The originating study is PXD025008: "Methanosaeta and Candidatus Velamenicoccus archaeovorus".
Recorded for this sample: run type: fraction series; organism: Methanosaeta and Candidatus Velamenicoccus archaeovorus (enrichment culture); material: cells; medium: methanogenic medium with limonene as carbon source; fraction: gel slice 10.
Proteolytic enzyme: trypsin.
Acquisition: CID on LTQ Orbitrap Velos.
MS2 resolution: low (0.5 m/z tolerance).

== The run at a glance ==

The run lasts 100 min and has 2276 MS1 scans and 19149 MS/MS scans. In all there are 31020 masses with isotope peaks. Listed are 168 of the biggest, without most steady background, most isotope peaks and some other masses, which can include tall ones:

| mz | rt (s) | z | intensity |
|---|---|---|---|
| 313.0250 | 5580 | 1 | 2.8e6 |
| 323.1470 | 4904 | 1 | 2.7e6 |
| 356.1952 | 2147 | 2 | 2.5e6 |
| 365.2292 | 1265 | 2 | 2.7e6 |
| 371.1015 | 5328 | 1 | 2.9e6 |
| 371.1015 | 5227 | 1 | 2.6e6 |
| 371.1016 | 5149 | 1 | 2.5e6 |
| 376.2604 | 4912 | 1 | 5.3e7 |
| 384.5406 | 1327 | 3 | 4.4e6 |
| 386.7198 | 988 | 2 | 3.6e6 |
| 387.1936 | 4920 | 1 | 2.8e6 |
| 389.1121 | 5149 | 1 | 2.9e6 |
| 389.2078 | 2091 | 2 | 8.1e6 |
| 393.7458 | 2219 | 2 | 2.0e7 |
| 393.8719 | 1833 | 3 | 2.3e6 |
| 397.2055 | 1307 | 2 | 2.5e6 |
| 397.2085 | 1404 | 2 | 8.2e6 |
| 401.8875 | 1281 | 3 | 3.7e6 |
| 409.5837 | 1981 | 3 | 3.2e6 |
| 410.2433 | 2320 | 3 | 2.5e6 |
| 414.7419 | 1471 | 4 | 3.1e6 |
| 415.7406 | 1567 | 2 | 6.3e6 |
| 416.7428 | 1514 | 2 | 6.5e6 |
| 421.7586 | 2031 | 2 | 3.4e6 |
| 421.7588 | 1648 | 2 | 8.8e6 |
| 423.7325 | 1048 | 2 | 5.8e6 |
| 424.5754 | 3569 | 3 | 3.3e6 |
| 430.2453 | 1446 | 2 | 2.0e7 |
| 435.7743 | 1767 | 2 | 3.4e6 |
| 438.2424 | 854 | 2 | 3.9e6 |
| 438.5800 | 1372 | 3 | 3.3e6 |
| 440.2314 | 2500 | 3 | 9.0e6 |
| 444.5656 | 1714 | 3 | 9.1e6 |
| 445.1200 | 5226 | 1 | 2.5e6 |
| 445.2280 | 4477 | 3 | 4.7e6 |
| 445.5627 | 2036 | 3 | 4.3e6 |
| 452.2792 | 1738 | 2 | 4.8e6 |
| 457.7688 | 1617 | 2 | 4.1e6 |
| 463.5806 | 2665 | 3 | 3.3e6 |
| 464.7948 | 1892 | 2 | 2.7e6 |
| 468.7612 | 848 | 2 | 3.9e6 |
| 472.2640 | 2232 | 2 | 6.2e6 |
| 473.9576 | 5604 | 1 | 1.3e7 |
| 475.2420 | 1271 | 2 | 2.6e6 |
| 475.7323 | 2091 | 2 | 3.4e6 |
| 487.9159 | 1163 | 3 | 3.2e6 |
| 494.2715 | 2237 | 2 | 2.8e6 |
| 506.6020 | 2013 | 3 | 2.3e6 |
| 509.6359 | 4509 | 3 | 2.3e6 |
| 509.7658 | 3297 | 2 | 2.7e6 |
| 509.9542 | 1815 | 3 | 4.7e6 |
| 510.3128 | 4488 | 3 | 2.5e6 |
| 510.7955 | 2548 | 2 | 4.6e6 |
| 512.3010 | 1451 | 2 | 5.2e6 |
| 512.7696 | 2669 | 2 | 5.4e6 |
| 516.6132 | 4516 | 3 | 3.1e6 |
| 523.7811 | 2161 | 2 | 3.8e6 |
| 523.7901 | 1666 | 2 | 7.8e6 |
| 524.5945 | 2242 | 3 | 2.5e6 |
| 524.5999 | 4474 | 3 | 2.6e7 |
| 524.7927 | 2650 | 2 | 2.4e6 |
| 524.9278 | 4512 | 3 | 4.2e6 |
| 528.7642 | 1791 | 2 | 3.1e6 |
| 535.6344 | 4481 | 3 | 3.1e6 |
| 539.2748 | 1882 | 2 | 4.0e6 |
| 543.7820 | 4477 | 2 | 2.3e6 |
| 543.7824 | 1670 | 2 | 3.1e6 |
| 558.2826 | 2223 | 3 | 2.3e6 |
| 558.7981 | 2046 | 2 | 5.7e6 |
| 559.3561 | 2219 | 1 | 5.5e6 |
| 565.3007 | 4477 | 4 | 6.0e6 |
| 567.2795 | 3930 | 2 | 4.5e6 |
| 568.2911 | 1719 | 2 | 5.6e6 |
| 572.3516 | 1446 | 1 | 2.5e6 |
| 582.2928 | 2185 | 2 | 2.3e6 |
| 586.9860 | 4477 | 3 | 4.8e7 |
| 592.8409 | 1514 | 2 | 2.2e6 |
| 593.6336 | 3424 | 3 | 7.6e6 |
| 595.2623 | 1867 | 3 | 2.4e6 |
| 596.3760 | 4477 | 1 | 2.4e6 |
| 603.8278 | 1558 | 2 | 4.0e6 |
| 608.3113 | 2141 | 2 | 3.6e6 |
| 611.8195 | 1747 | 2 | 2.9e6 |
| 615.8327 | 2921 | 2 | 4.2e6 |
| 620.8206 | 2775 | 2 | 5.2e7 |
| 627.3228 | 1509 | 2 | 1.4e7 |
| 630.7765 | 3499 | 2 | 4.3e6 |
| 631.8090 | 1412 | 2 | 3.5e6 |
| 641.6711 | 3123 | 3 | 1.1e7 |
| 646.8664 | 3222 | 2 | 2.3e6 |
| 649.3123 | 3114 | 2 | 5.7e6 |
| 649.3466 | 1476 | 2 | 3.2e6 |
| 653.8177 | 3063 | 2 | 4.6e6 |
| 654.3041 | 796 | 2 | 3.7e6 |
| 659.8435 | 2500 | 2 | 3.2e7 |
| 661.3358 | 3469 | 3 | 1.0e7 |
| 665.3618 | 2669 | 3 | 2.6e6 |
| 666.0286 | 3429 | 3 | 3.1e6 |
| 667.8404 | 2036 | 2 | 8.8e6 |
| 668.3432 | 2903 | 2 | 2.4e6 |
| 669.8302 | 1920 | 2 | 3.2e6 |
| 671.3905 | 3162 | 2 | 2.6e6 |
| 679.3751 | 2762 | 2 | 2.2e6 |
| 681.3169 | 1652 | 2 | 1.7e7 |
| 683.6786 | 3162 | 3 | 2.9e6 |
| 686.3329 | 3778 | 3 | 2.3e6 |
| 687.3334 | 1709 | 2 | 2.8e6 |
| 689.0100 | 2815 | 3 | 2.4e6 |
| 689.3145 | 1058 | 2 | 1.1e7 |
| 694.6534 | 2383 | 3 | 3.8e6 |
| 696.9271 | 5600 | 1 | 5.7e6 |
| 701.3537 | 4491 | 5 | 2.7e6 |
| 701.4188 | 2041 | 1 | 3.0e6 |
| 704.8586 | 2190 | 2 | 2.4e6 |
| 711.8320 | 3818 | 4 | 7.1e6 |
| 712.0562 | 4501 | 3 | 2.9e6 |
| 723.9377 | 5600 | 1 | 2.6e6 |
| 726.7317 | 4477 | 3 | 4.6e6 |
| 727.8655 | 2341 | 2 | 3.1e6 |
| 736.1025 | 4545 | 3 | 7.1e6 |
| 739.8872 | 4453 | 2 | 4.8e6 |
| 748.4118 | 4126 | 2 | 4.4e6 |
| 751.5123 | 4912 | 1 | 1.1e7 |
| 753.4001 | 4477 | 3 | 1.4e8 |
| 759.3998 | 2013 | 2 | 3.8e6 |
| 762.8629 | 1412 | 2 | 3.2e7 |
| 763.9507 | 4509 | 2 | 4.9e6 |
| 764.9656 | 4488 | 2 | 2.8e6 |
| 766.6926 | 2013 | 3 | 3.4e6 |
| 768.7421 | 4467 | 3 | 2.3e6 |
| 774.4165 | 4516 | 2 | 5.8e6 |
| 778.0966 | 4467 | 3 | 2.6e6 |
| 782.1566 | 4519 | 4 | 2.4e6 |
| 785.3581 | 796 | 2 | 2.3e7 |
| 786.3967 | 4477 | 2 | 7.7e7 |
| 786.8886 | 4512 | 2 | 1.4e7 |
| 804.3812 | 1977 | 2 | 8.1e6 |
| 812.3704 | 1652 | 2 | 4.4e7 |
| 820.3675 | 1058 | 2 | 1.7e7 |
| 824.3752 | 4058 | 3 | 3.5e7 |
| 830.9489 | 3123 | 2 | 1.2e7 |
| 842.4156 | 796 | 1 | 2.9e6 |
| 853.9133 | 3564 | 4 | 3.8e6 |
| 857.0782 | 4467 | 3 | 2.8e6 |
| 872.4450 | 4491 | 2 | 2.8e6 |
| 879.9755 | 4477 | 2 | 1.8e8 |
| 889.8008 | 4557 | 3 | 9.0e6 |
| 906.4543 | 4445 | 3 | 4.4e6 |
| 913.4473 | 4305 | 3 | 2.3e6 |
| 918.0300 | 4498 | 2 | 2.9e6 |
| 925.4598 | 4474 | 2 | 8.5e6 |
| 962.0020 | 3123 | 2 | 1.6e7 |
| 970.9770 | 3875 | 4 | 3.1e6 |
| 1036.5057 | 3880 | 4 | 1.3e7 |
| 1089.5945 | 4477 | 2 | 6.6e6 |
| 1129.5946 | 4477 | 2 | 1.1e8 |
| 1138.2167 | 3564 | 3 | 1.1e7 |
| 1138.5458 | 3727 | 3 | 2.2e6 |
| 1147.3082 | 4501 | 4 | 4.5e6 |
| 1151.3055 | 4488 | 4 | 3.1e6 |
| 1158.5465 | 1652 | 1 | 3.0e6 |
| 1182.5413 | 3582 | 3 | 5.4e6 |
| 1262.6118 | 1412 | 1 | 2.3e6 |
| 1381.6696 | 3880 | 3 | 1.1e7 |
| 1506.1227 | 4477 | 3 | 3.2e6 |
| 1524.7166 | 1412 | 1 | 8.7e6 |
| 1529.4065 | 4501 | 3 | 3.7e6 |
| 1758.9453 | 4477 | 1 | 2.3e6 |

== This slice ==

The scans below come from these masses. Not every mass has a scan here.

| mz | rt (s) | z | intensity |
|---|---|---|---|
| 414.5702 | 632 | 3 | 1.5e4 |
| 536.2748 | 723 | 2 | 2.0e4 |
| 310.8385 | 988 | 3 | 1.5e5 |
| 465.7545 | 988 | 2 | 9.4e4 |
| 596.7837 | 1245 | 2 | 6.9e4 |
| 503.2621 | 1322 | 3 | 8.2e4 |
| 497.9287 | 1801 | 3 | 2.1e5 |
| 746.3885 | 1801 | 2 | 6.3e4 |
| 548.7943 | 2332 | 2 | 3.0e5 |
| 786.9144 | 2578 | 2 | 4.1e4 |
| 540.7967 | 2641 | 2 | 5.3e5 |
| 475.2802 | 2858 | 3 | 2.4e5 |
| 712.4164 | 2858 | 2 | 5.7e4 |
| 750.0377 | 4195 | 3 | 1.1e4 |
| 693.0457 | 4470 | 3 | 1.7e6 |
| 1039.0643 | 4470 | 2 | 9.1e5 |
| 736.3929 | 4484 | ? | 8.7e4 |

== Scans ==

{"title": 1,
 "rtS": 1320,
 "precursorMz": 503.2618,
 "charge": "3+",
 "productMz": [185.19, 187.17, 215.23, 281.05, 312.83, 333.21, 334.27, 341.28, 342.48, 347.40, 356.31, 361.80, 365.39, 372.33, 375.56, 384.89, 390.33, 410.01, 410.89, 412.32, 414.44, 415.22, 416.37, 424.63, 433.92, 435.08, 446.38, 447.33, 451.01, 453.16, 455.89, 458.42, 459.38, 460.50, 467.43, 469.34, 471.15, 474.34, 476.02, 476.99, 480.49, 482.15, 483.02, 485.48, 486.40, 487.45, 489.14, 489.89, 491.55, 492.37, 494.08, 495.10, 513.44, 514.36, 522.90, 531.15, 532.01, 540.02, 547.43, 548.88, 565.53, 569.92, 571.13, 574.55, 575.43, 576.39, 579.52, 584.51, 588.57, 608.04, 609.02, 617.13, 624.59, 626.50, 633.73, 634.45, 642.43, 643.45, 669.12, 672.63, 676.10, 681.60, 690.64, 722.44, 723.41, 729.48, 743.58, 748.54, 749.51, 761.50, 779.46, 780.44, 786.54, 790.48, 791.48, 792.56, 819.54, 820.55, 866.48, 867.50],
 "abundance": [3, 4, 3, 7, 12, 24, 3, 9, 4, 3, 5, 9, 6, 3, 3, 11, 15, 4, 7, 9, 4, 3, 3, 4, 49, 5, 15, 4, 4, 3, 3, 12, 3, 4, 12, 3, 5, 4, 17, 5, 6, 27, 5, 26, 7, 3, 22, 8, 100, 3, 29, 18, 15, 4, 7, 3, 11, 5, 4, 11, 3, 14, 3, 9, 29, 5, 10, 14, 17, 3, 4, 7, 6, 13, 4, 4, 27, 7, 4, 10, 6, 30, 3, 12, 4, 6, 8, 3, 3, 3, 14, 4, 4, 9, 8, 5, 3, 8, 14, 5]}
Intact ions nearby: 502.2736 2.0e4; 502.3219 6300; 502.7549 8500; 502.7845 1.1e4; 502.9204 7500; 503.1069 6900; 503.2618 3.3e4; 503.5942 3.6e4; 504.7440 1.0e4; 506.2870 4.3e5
Putative peptide: KLVATESGM(+15.99)ELGEK
ID confidence: 99%
Annotation:
y8(2+): 433.92
b13(2+): 681.60
y5: 575.43
b6: 642.43
a5: 485.48
y3: 333.21
b11(2+): 588.57
b5: 513.44
y7(2+): 390.33
y4: 446.38
y7: 779.46
y11(2+): 584.51
y8: 866.48
b9-H2O(2+): 458.42
y6: 722.44
b9(2+): 467.43
y10(2+): 548.88
b10(2+): 532.01
b8-H2O(2+): 384.89
b11-H2O(2+): 579.52
b13-H2O(2+): 672.63
y6(2+): 361.80
b4: 412.32
b3: 341.28
b6 M+1: 643.45
b7: 729.48
y5 M+1: 576.39
y8 M+1: 867.50
y6 M+1: 723.41
y7 M+1: 780.44
b8: 786.54
y4 M+1: 447.33
b5 M+1: 514.36

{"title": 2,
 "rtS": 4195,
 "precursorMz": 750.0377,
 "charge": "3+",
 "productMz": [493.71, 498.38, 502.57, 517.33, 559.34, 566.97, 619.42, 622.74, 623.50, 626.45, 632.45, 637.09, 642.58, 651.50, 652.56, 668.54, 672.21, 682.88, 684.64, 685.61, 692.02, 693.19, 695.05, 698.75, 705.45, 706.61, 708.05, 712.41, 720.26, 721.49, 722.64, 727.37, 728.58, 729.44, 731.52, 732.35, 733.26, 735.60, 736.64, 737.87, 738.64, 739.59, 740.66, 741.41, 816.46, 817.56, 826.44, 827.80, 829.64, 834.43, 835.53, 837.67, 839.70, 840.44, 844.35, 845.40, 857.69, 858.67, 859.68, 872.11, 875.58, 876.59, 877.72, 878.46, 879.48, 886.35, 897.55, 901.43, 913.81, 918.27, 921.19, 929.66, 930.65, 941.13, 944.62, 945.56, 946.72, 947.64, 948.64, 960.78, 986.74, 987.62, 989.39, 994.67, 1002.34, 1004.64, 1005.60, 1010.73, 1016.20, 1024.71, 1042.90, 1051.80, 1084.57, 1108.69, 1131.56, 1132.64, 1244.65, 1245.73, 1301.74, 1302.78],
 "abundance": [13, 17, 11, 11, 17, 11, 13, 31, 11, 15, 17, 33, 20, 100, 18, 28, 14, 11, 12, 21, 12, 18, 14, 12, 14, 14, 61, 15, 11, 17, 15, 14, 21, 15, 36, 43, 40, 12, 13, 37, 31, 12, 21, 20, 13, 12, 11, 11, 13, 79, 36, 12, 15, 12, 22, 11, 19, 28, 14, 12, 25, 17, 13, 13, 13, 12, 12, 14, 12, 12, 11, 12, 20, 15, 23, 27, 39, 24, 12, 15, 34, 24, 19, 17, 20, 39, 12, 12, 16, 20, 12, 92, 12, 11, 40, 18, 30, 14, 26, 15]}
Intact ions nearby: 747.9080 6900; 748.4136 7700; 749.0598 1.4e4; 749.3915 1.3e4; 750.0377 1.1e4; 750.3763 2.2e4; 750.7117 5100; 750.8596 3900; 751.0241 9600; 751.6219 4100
Putative peptide: AFFLLSHADEIGLSDDQLEK
ID confidence: 90%
Annotation:
b12(2+): 651.50
b19(2+): 1051.80
y7: 834.43
b13(2+): 708.05
b10: 1131.56
y9: 1004.64
y7 M+1: 835.53
b11(2+): 622.74
b11: 1244.65
b12: 1301.74
b17(2+): 930.65
b10 M+1: 1132.64
y10(2+): 559.34
y5: 632.45
b12 M+1: 1302.78
b11 M+1: 1245.73
b7 or y7-H2O: 816.46
y9 M+1: 1005.60
y4: 517.33

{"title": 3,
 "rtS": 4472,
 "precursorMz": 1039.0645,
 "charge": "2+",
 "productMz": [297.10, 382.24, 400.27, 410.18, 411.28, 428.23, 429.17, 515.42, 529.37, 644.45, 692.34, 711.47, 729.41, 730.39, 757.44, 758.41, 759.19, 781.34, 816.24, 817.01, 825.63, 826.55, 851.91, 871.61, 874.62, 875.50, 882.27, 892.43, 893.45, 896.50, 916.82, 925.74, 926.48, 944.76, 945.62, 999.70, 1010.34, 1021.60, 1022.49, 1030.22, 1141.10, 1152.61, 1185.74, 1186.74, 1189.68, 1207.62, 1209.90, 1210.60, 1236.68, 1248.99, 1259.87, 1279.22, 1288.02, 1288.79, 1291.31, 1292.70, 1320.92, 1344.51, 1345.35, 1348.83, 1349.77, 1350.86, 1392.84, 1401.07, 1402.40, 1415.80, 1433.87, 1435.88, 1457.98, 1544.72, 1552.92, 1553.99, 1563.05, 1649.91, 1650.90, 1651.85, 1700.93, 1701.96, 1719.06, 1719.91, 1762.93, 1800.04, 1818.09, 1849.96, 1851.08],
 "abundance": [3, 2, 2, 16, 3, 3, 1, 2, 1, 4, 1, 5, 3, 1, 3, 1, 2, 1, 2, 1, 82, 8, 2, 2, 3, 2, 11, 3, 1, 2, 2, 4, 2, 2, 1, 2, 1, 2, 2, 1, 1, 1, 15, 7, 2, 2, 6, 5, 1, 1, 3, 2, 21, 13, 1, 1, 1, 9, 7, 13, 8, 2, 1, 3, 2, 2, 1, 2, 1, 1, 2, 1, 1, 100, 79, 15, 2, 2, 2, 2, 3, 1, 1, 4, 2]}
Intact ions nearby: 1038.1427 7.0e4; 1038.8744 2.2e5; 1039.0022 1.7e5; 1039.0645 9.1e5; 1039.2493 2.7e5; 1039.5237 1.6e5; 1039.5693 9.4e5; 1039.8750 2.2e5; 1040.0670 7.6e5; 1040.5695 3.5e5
Putative peptide: VQSIPGFYGEELIEGVVIK
ID confidence: 99%
Annotation:
y15: 1649.91
y15(2+): 825.63
y15 M+1: 1650.90
b4-H2O: 410.18
y11: 1185.74
y12: 1348.83
y16(2+): 882.27
y12 M+1: 1349.77
y11 M+1: 1186.74
b7-H2O: 711.47
y17(2+): 925.74
y17: 1849.96
y6: 644.45
b4: 428.23
b8: 892.43
b7: 729.41
y16: 1762.93
b3-H2O: 297.10
b8-H2O: 874.62
y7: 757.44
b16: 1719.06
a4: 400.27
y9: 999.70
y14: 1552.92
y17 M+1: 1851.08
b16 M+1: 1719.91
b11: 1207.62
y5: 515.42
y14 M+1: 1553.99
b8 M+1: 893.45
b4 M+1: 429.17
y7 M+1: 758.41
b7 M+1: 730.39

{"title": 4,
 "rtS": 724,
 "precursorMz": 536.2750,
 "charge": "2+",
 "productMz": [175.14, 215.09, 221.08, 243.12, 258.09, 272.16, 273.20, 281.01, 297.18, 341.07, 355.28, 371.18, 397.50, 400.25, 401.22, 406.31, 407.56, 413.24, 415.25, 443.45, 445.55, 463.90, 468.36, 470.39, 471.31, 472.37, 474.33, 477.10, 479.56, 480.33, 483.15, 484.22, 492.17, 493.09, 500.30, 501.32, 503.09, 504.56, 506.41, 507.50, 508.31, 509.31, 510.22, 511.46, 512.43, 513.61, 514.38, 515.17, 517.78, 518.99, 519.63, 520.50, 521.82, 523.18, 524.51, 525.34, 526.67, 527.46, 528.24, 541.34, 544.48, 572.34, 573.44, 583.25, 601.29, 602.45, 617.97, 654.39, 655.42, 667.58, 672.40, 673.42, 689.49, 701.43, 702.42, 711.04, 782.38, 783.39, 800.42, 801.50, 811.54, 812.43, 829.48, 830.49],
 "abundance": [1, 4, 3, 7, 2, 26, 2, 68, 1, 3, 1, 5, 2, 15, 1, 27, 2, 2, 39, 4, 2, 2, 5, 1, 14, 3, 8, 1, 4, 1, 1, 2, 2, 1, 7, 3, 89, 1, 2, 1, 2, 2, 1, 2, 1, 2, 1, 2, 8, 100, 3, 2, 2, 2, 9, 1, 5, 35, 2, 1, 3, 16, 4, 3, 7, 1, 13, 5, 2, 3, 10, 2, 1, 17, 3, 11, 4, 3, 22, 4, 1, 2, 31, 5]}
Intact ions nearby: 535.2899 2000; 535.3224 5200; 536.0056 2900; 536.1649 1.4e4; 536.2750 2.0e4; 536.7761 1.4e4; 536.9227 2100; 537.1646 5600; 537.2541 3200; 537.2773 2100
Putative peptide: LEQETAQPR
ID confidence: 99%
Annotation:
y7(2+): 415.25
precursor-H2O(2+): 527.46
y7: 829.48
y7-H2O(2+): 406.31
y2: 272.16
b7: 800.42
y6: 701.43
y5: 572.34
y3: 400.25
y4: 471.31
b6: 672.40
b4: 500.30
b5: 601.29
b2: 243.12
b3: 371.18
b6-H2O: 654.39
y7 M+1: 830.49
b7-H2O: 782.38
b7 M+1: 801.50
y5 M+1: 573.44
a2: 215.09
y6 M+1: 702.42
y4 M+1: 472.37
b4 M+1: 501.32
b5-H2O: 583.25
y7-NH3: 812.43
b6 M+1: 673.42
b6-H2O M+1: 655.42
b5 M+1: 602.45
y3 M+1: 401.22

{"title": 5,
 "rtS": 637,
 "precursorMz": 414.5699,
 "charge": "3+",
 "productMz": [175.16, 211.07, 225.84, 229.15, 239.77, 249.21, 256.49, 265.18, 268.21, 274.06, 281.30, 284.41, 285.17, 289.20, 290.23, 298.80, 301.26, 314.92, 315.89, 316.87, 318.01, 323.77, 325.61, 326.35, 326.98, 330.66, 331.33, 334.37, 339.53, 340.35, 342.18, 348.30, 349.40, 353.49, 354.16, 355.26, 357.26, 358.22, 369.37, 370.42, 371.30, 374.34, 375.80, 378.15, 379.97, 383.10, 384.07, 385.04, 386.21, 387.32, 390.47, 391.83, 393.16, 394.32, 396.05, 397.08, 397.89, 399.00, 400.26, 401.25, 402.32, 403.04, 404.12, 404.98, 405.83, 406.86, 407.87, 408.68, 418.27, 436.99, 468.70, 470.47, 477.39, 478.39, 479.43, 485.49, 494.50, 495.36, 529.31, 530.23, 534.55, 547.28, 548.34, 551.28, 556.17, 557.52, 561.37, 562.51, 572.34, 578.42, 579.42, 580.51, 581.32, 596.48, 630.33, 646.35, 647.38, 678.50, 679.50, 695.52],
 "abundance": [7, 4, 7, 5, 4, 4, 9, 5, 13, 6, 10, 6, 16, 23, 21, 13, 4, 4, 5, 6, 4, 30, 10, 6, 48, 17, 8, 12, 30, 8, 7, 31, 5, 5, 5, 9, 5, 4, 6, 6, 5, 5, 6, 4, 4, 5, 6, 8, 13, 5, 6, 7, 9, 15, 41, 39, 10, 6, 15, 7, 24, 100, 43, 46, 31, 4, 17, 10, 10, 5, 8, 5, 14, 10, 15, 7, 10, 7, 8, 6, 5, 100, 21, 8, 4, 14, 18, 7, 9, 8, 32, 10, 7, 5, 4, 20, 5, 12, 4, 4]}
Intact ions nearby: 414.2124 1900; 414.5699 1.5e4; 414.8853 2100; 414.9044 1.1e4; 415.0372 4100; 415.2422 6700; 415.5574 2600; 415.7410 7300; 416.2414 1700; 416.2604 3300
Putative peptide: KRPLTVEENR
ID confidence: 99%
Annotation:
y4: 547.28
b6(2+): 348.30
y5(2+): 323.77
y2: 289.20
y4 M+1: 548.34
y5: 646.35
b2: 285.17
y8(2+): 479.43
y3-H2O: 400.26
y9(2+): 557.52
b8(2+) or b4-H2O: 477.39
b5(2+): 298.80
b2-NH3: 268.21
y3: 418.27
y1: 175.16
b5: 596.48
y5 M+1: 647.38
b6: 695.52

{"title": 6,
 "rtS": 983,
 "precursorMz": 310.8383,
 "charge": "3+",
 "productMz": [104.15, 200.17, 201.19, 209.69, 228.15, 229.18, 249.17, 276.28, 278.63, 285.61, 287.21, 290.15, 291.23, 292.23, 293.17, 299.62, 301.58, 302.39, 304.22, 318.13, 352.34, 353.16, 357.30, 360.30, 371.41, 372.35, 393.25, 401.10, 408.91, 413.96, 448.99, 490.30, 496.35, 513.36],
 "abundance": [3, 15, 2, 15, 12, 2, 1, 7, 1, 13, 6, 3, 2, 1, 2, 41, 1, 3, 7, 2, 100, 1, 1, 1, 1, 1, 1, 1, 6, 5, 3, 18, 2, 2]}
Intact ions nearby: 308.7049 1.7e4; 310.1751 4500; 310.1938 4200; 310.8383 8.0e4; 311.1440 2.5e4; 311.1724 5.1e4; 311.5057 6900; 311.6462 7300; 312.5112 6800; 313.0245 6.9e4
Putative peptide: NIGLDDKR
ID confidence: 85%
Annotation:
y6(2+): 352.34
y3(2+): 209.69
b2: 228.15
y7(2+): 408.91
b5: 513.36
b5-NH3: 496.35

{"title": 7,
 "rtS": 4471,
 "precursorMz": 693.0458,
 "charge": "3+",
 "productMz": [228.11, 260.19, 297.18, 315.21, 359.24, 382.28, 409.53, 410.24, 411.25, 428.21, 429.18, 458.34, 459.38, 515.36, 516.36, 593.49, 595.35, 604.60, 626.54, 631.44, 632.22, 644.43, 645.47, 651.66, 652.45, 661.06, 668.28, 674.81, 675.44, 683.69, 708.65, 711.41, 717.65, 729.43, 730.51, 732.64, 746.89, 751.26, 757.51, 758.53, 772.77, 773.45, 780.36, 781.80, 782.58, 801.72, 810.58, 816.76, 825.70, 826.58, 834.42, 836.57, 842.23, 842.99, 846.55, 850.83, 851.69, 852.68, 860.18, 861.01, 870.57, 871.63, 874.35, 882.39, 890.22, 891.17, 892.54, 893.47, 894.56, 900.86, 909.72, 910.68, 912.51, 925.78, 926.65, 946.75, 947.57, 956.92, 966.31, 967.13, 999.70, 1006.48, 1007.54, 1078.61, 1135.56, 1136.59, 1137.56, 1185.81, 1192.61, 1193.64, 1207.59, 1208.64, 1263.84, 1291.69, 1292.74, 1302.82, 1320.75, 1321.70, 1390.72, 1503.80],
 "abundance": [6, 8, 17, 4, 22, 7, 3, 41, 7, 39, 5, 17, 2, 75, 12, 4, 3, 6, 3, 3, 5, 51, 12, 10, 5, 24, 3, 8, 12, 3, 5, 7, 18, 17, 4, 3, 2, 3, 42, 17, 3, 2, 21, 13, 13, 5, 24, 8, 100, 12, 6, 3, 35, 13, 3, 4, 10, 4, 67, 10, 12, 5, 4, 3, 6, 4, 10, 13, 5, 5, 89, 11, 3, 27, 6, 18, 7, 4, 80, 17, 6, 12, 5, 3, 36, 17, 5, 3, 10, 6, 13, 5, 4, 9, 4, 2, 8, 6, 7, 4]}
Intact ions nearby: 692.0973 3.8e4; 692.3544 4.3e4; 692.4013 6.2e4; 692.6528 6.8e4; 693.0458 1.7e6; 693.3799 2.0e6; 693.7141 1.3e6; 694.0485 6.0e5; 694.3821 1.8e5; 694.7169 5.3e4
Same neutral mass as scan 3, in a different charge state and at about the same time. The peaks in common include that scan's b11, y5, y6, y7, y9, y11, y15(2+) and y17(2+).
Putative peptide: VQSIPGFYGEELIEGVVIK
ID confidence: 99%
Annotation:
y15(2+): 825.70
b17(2+): 909.72
b18(2+): 966.31
y5: 515.36
b16(2+): 860.18
y6: 644.43
y7: 757.51
b4-H2O: 410.24
b4: 428.21
y17(2+): 925.78
b15(2+): 810.58
b12(2+): 661.06
y3: 359.24
b13(2+): 717.65
y4: 458.34
b7: 729.43
b3-H2O: 297.18
y7 M+1: 758.53
b11: 1207.59
b14(2+): 781.80
y8: 870.57
y6 M+1: 645.47
y5 M+1: 516.36
b8: 892.54
y12(2+): 674.81
y2: 260.19
b12: 1320.75
b7-H2O: 711.41
b12 M+1: 1321.70
y9: 999.70
b2: 228.11
b11 M+1: 1208.64
y8 M+1: 871.63
b4 M+1: 429.18
b3: 315.21
y11(2+): 593.49
b7 M+1: 730.51
y11: 1185.81
b10: 1078.61
y4 M+1: 459.38

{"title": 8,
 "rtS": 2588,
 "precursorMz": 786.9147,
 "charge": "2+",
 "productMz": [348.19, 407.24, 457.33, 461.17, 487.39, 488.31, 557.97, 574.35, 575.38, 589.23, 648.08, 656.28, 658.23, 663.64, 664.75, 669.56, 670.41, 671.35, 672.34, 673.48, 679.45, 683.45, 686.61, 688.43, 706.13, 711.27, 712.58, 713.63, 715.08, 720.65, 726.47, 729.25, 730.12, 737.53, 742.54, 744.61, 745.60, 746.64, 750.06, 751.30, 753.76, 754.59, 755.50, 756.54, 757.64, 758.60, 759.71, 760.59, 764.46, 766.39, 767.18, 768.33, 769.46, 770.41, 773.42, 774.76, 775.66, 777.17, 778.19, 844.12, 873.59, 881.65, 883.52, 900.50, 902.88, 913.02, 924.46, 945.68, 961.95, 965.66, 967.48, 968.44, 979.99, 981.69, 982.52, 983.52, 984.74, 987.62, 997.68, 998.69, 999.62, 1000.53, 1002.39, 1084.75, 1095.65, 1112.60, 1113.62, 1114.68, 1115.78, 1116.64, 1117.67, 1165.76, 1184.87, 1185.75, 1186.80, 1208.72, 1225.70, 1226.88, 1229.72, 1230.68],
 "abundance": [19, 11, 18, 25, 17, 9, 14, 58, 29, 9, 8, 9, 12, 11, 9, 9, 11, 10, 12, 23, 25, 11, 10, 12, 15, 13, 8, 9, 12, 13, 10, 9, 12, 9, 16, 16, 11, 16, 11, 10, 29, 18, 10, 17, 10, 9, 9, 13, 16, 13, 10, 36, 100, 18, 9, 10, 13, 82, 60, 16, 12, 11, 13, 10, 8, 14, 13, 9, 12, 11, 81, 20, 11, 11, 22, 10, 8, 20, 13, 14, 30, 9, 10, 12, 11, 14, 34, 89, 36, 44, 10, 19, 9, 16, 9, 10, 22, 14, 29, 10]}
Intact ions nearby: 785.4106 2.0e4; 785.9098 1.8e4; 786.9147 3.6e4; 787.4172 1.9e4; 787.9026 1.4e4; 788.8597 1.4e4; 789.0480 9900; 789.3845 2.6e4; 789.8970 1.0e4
Putative peptide: NTQLENEAVLLNSK
ID confidence: 99%
Annotation:
y5: 574.35
y10: 1116.64
b9: 999.62
y5 M+1: 575.38
y11: 1229.72
y6: 673.48
b9-NH3: 982.52
b11: 1225.70
y9: 987.62
y3: 348.19
b4: 457.33
y7: 744.61
b10: 1112.60
b11 M+1: 1226.88
a6: 672.34
y8: 873.59
y13(2+): 730.12
y7-H2O: 726.47
y10 M+1: 1117.67
b8: 900.50
y11 M+1: 1230.68
b9-NH3 M+1: 983.52
b9 M+1: 1000.53

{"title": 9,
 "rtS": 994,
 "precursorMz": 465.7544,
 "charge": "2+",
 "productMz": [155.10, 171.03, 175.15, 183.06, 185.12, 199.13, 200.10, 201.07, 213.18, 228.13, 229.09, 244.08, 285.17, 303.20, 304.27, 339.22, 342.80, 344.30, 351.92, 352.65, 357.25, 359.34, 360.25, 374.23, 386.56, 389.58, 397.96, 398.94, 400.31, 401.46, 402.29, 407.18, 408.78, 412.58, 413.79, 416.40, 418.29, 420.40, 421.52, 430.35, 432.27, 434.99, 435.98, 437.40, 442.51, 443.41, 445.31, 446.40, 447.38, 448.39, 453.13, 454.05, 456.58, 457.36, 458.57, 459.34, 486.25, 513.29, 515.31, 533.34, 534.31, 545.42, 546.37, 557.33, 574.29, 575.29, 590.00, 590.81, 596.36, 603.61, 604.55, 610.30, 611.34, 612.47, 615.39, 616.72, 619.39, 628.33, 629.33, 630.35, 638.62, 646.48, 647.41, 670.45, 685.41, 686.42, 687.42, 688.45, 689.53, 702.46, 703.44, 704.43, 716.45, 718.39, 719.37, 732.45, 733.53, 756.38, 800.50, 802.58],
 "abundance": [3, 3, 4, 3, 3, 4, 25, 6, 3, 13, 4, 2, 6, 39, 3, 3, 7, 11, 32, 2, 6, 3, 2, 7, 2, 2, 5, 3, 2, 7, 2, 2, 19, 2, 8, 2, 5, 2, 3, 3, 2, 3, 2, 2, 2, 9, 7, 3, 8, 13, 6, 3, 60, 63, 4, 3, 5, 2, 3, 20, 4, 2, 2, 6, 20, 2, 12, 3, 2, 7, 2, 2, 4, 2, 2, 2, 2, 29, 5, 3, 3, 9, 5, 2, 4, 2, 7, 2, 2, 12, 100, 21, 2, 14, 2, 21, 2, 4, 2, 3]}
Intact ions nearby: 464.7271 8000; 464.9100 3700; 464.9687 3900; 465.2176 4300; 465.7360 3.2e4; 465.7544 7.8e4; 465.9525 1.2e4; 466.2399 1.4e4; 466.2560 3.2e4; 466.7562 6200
The same neutral mass as scan 6, in a different charge state and at about the same time. Recurring here: that scan's b2, b5 and y7(2+).
Putative peptide: NIGLDDKR
ID confidence: 99%
Annotation:
y6: 703.44
precursor-H2O(2+): 456.58
y2: 303.20
b6: 628.33
a2: 200.10
y6 M+1: 704.43
y4: 533.34
y7(2+): 408.78
b2: 228.13
y5: 646.48
b3: 285.17
y3: 418.29
b6-NH3: 611.34
y1: 175.15
y4 M+1: 534.31
b7: 756.38
y6-H2O: 685.41
y4-H2O: 515.31
b6-H2O: 610.30
b5: 513.29
b6-NH3 M+1: 612.47

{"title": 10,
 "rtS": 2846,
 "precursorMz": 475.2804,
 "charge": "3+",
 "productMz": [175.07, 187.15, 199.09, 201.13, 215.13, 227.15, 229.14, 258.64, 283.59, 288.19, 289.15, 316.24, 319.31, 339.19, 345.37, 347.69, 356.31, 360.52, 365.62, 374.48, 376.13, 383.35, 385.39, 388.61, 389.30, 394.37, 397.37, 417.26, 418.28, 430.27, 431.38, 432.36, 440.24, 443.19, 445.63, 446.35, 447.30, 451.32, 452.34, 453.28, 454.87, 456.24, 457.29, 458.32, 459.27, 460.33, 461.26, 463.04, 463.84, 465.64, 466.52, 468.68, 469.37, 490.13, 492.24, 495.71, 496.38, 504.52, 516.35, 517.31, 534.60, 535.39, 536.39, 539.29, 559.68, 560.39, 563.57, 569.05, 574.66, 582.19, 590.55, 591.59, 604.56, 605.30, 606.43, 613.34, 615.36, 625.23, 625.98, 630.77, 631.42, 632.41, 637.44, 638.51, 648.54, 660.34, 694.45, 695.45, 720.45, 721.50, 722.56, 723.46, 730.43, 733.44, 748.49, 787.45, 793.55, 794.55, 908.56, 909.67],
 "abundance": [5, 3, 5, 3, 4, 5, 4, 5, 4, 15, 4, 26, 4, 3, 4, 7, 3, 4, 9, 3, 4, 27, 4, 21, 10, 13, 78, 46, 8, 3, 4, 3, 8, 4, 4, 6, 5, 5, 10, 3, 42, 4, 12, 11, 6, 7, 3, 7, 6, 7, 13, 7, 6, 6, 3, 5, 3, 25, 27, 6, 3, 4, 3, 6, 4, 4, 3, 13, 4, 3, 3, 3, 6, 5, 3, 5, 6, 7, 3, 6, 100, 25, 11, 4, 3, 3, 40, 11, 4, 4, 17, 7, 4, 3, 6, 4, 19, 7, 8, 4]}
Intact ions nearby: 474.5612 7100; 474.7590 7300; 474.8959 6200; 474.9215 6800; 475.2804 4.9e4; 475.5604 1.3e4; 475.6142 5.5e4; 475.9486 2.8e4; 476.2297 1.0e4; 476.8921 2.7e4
Putative peptide: KLNLPAGVDVEIR
ID confidence: 99%
Annotation:
y5: 631.42
b8(2+): 397.37
y3: 417.26
b9(2+): 454.87
b7: 694.45
y4: 516.35
y5(2+): 316.24
y5 M+1: 632.41
b10(2+): 504.52
b8: 793.55
y2: 288.19
b11(2+): 569.05
y7(2+): 394.37
b6: 637.44
b7 M+1: 695.45
b4-NH3: 452.34
y6(2+): 365.62
y3 M+1: 418.28
b9: 908.56
b8 M+1: 794.55
y4 M+1: 517.31
y1: 175.07
b4-H2O: 451.32
y5-H2O: 613.34
b6 M+1: 638.51
y7: 787.45
b9 M+1: 909.67
y6: 730.43
b3: 356.31
b4-NH3 M+1: 453.28

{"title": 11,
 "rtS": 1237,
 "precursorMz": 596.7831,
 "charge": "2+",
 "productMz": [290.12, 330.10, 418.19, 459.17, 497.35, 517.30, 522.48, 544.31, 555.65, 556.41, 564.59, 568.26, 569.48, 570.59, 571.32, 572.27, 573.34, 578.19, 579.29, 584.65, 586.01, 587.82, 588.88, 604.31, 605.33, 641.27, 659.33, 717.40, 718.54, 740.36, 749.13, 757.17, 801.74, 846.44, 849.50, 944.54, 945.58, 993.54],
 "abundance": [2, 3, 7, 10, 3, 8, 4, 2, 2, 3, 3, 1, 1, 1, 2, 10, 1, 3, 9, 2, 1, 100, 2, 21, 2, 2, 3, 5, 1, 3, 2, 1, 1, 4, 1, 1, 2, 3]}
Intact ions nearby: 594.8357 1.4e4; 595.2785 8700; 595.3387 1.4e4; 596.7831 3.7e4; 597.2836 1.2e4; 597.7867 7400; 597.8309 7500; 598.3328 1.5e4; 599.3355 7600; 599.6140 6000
Putative peptide: QAM(+15.99)ELSVQDR
ID confidence: 99%
Annotation:
precursor-H2O(2+): 587.82
y5: 604.31
b4-NH3: 459.17
b5-NH3: 572.27
y4: 517.30
y3: 418.19
y6: 717.40
y7: 846.44
y8(2+): 497.35
b6-NH3: 659.33
b3-NH3: 330.10
y8: 993.54
y5 M+1: 605.33
y2: 290.12
b5-NH3 M+1: 573.34
y6 M+1: 718.54

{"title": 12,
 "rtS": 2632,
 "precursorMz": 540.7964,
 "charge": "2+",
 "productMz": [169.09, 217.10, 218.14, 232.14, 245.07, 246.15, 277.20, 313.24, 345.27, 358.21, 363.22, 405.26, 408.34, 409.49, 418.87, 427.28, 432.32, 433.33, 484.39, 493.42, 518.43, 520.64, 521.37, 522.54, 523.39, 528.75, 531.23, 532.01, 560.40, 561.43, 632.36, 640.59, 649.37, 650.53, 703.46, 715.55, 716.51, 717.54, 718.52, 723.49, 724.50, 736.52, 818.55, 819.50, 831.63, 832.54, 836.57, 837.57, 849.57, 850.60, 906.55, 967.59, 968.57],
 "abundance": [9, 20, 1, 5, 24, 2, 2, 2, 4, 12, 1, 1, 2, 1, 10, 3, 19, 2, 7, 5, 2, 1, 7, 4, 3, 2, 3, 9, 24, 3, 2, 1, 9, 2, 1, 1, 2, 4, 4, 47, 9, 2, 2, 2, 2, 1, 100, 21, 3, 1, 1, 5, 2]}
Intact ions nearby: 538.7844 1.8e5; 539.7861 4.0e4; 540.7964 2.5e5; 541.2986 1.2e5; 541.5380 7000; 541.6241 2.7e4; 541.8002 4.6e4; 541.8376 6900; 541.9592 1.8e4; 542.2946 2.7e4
Putative peptide: IMLYQSLGR
ID confidence: 99%
Annotation:
y7: 836.57
y6: 723.49
y5: 560.40
b2: 245.07
y7 M+1: 837.57
a2 or y4(2+): 217.10
y4: 432.32
b3: 358.21
y7(2+): 418.87
b5: 649.37
y6 M+1: 724.50
precursor-H2O(2+): 532.01
y8(2+): 484.39
b4: 521.37
y2: 232.14
y8: 967.59
a4: 493.42
y3: 345.27
y5 M+1: 561.43
b7: 849.57
b5-NH3: 632.36
b7-H2O: 831.63
b6: 736.52
y7-NH3: 819.50
y4 M+1: 433.33
y8 M+1: 968.57
b5 M+1: 650.53
b8: 906.55
b7 M+1: 850.60

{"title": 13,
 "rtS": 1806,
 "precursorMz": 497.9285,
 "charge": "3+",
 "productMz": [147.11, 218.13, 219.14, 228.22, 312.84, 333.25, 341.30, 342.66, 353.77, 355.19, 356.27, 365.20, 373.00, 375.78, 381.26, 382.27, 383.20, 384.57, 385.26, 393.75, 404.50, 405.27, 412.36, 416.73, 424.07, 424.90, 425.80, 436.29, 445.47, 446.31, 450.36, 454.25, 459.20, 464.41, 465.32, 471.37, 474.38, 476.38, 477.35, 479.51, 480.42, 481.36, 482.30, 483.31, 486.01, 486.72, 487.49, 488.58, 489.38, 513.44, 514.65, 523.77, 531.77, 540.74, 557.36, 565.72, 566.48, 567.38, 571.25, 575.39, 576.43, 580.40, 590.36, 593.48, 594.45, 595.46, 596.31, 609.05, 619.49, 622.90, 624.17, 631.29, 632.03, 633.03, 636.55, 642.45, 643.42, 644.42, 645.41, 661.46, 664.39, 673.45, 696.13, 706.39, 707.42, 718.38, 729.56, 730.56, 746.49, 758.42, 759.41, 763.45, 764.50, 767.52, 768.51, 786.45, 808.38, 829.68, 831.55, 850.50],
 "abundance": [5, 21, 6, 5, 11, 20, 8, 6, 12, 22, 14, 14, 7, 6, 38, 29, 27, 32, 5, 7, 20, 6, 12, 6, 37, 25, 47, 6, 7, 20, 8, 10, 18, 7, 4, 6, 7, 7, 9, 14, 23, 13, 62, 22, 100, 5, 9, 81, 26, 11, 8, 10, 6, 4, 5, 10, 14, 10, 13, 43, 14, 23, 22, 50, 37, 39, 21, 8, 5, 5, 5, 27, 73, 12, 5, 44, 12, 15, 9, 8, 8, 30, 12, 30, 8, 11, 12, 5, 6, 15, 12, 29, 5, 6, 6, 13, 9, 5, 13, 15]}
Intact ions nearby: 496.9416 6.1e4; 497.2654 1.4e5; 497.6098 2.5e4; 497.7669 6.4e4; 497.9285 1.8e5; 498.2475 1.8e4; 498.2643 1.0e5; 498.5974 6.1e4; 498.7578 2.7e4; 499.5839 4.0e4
Compared with scan 1, this peptide measures about 16.00 Da lighter. Recurring here: that scan's b4, b5, b6, b7, b8, y3, y4 and y5. Shifted by that mass, divided by the ion's charge: that scan's b9(2+) to 459.20, b10(2+) to 523.77, b11(2+) to 580.40, b13(2+) to 673.45, y6 to 706.39.
Putative peptide: KLVATESGMELGEK
ID confidence: 99%
Annotation:
y8(2+): 425.80
b6: 642.45
y5: 575.39
b13(2+): 673.45
y6: 706.39
y7: 763.45
b11(2+): 580.40
y4: 446.31
y3: 333.25
b9(2+): 459.20
y8: 850.50
b7(2+): 365.20
b8: 786.45
b7: 729.56
b6 M+1: 643.42
b4: 412.36
b5: 513.44
b10(2+): 523.77
b12(2+): 609.05
y6 M+1: 707.42
b3: 341.30
b8(2+): 393.75
b8-H2O: 768.51
y5-H2O: 557.36
b7 M+1: 730.56
y7 M+1: 764.50
y1: 147.11

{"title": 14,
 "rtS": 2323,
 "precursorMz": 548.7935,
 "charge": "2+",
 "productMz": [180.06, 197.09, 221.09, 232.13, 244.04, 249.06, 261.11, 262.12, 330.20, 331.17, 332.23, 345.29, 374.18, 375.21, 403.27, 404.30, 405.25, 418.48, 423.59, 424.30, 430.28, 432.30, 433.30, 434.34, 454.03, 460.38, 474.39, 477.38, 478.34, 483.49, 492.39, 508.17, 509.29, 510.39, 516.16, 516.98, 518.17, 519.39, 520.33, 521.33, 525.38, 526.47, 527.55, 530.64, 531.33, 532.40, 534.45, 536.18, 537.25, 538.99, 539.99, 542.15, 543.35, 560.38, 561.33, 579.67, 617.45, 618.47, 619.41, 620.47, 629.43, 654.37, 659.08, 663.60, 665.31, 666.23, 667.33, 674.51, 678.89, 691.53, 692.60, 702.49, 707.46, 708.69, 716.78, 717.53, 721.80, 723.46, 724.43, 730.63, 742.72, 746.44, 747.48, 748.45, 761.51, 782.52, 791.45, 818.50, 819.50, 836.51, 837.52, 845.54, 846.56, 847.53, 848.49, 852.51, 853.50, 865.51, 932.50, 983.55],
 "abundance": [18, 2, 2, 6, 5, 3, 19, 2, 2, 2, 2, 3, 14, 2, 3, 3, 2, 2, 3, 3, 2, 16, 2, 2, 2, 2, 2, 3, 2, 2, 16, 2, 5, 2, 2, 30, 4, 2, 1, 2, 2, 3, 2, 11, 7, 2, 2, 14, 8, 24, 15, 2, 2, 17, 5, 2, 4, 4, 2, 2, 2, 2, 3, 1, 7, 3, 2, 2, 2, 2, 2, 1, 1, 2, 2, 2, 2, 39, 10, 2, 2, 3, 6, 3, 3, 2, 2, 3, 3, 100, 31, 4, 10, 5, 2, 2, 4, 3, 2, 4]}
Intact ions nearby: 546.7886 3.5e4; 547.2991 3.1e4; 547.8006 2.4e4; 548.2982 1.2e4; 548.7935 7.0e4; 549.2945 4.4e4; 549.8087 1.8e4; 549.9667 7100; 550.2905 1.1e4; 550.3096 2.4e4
Compared with scan 12, this peptide measures about 15.99 Da heavier. The peaks in common include scan 12's y2, y3, y4, y5, y6 and y7. Shifted by that mass: that scan's b2 to 261.11, b3 to 374.18, b5 to 665.31, b7 to 865.51, y8 to 983.55.
Putative peptide: IM(+15.99)LYQSLGR
ID confidence: 99%
Annotation:
y7: 836.51
y6: 723.46
y7 M+1: 837.52
b2: 261.11
y5: 560.38
y4: 432.30
y8(2+): 492.39
b3: 374.18
y6 M+1: 724.43
b5: 665.31
y2: 232.13
y5 M+1: 561.33
a4: 509.29
y8: 983.55
b5 M+1: 666.23
b7: 865.51
y3: 345.29
y7-H2O: 818.50
y4 M+1: 433.30
b3 M+1: 375.21

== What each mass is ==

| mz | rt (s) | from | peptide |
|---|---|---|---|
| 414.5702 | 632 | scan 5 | KRPLTVEENR |
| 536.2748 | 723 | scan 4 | LEQETAQPR |
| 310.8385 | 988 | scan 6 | NIGLDDKR |
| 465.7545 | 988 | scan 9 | NIGLDDKR |
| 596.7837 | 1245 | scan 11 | QAM(+15.99)ELSVQDR |
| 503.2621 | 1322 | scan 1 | KLVATESGM(+15.99)ELGEK |
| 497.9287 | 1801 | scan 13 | KLVATESGMELGEK |
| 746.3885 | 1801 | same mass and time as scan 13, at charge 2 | KLVATESGMELGEK |
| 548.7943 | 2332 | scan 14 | IM(+15.99)LYQSLGR |
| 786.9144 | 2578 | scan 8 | NTQLENEAVLLNSK |
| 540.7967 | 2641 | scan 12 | IMLYQSLGR |
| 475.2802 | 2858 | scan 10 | KLNLPAGVDVEIR |
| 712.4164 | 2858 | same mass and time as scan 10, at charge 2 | KLNLPAGVDVEIR |
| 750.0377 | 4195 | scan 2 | AFFLLSHADEIGLSDDQLEK |
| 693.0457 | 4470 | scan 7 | VQSIPGFYGEELIEGVVIK |
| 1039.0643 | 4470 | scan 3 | VQSIPGFYGEELIEGVVIK |
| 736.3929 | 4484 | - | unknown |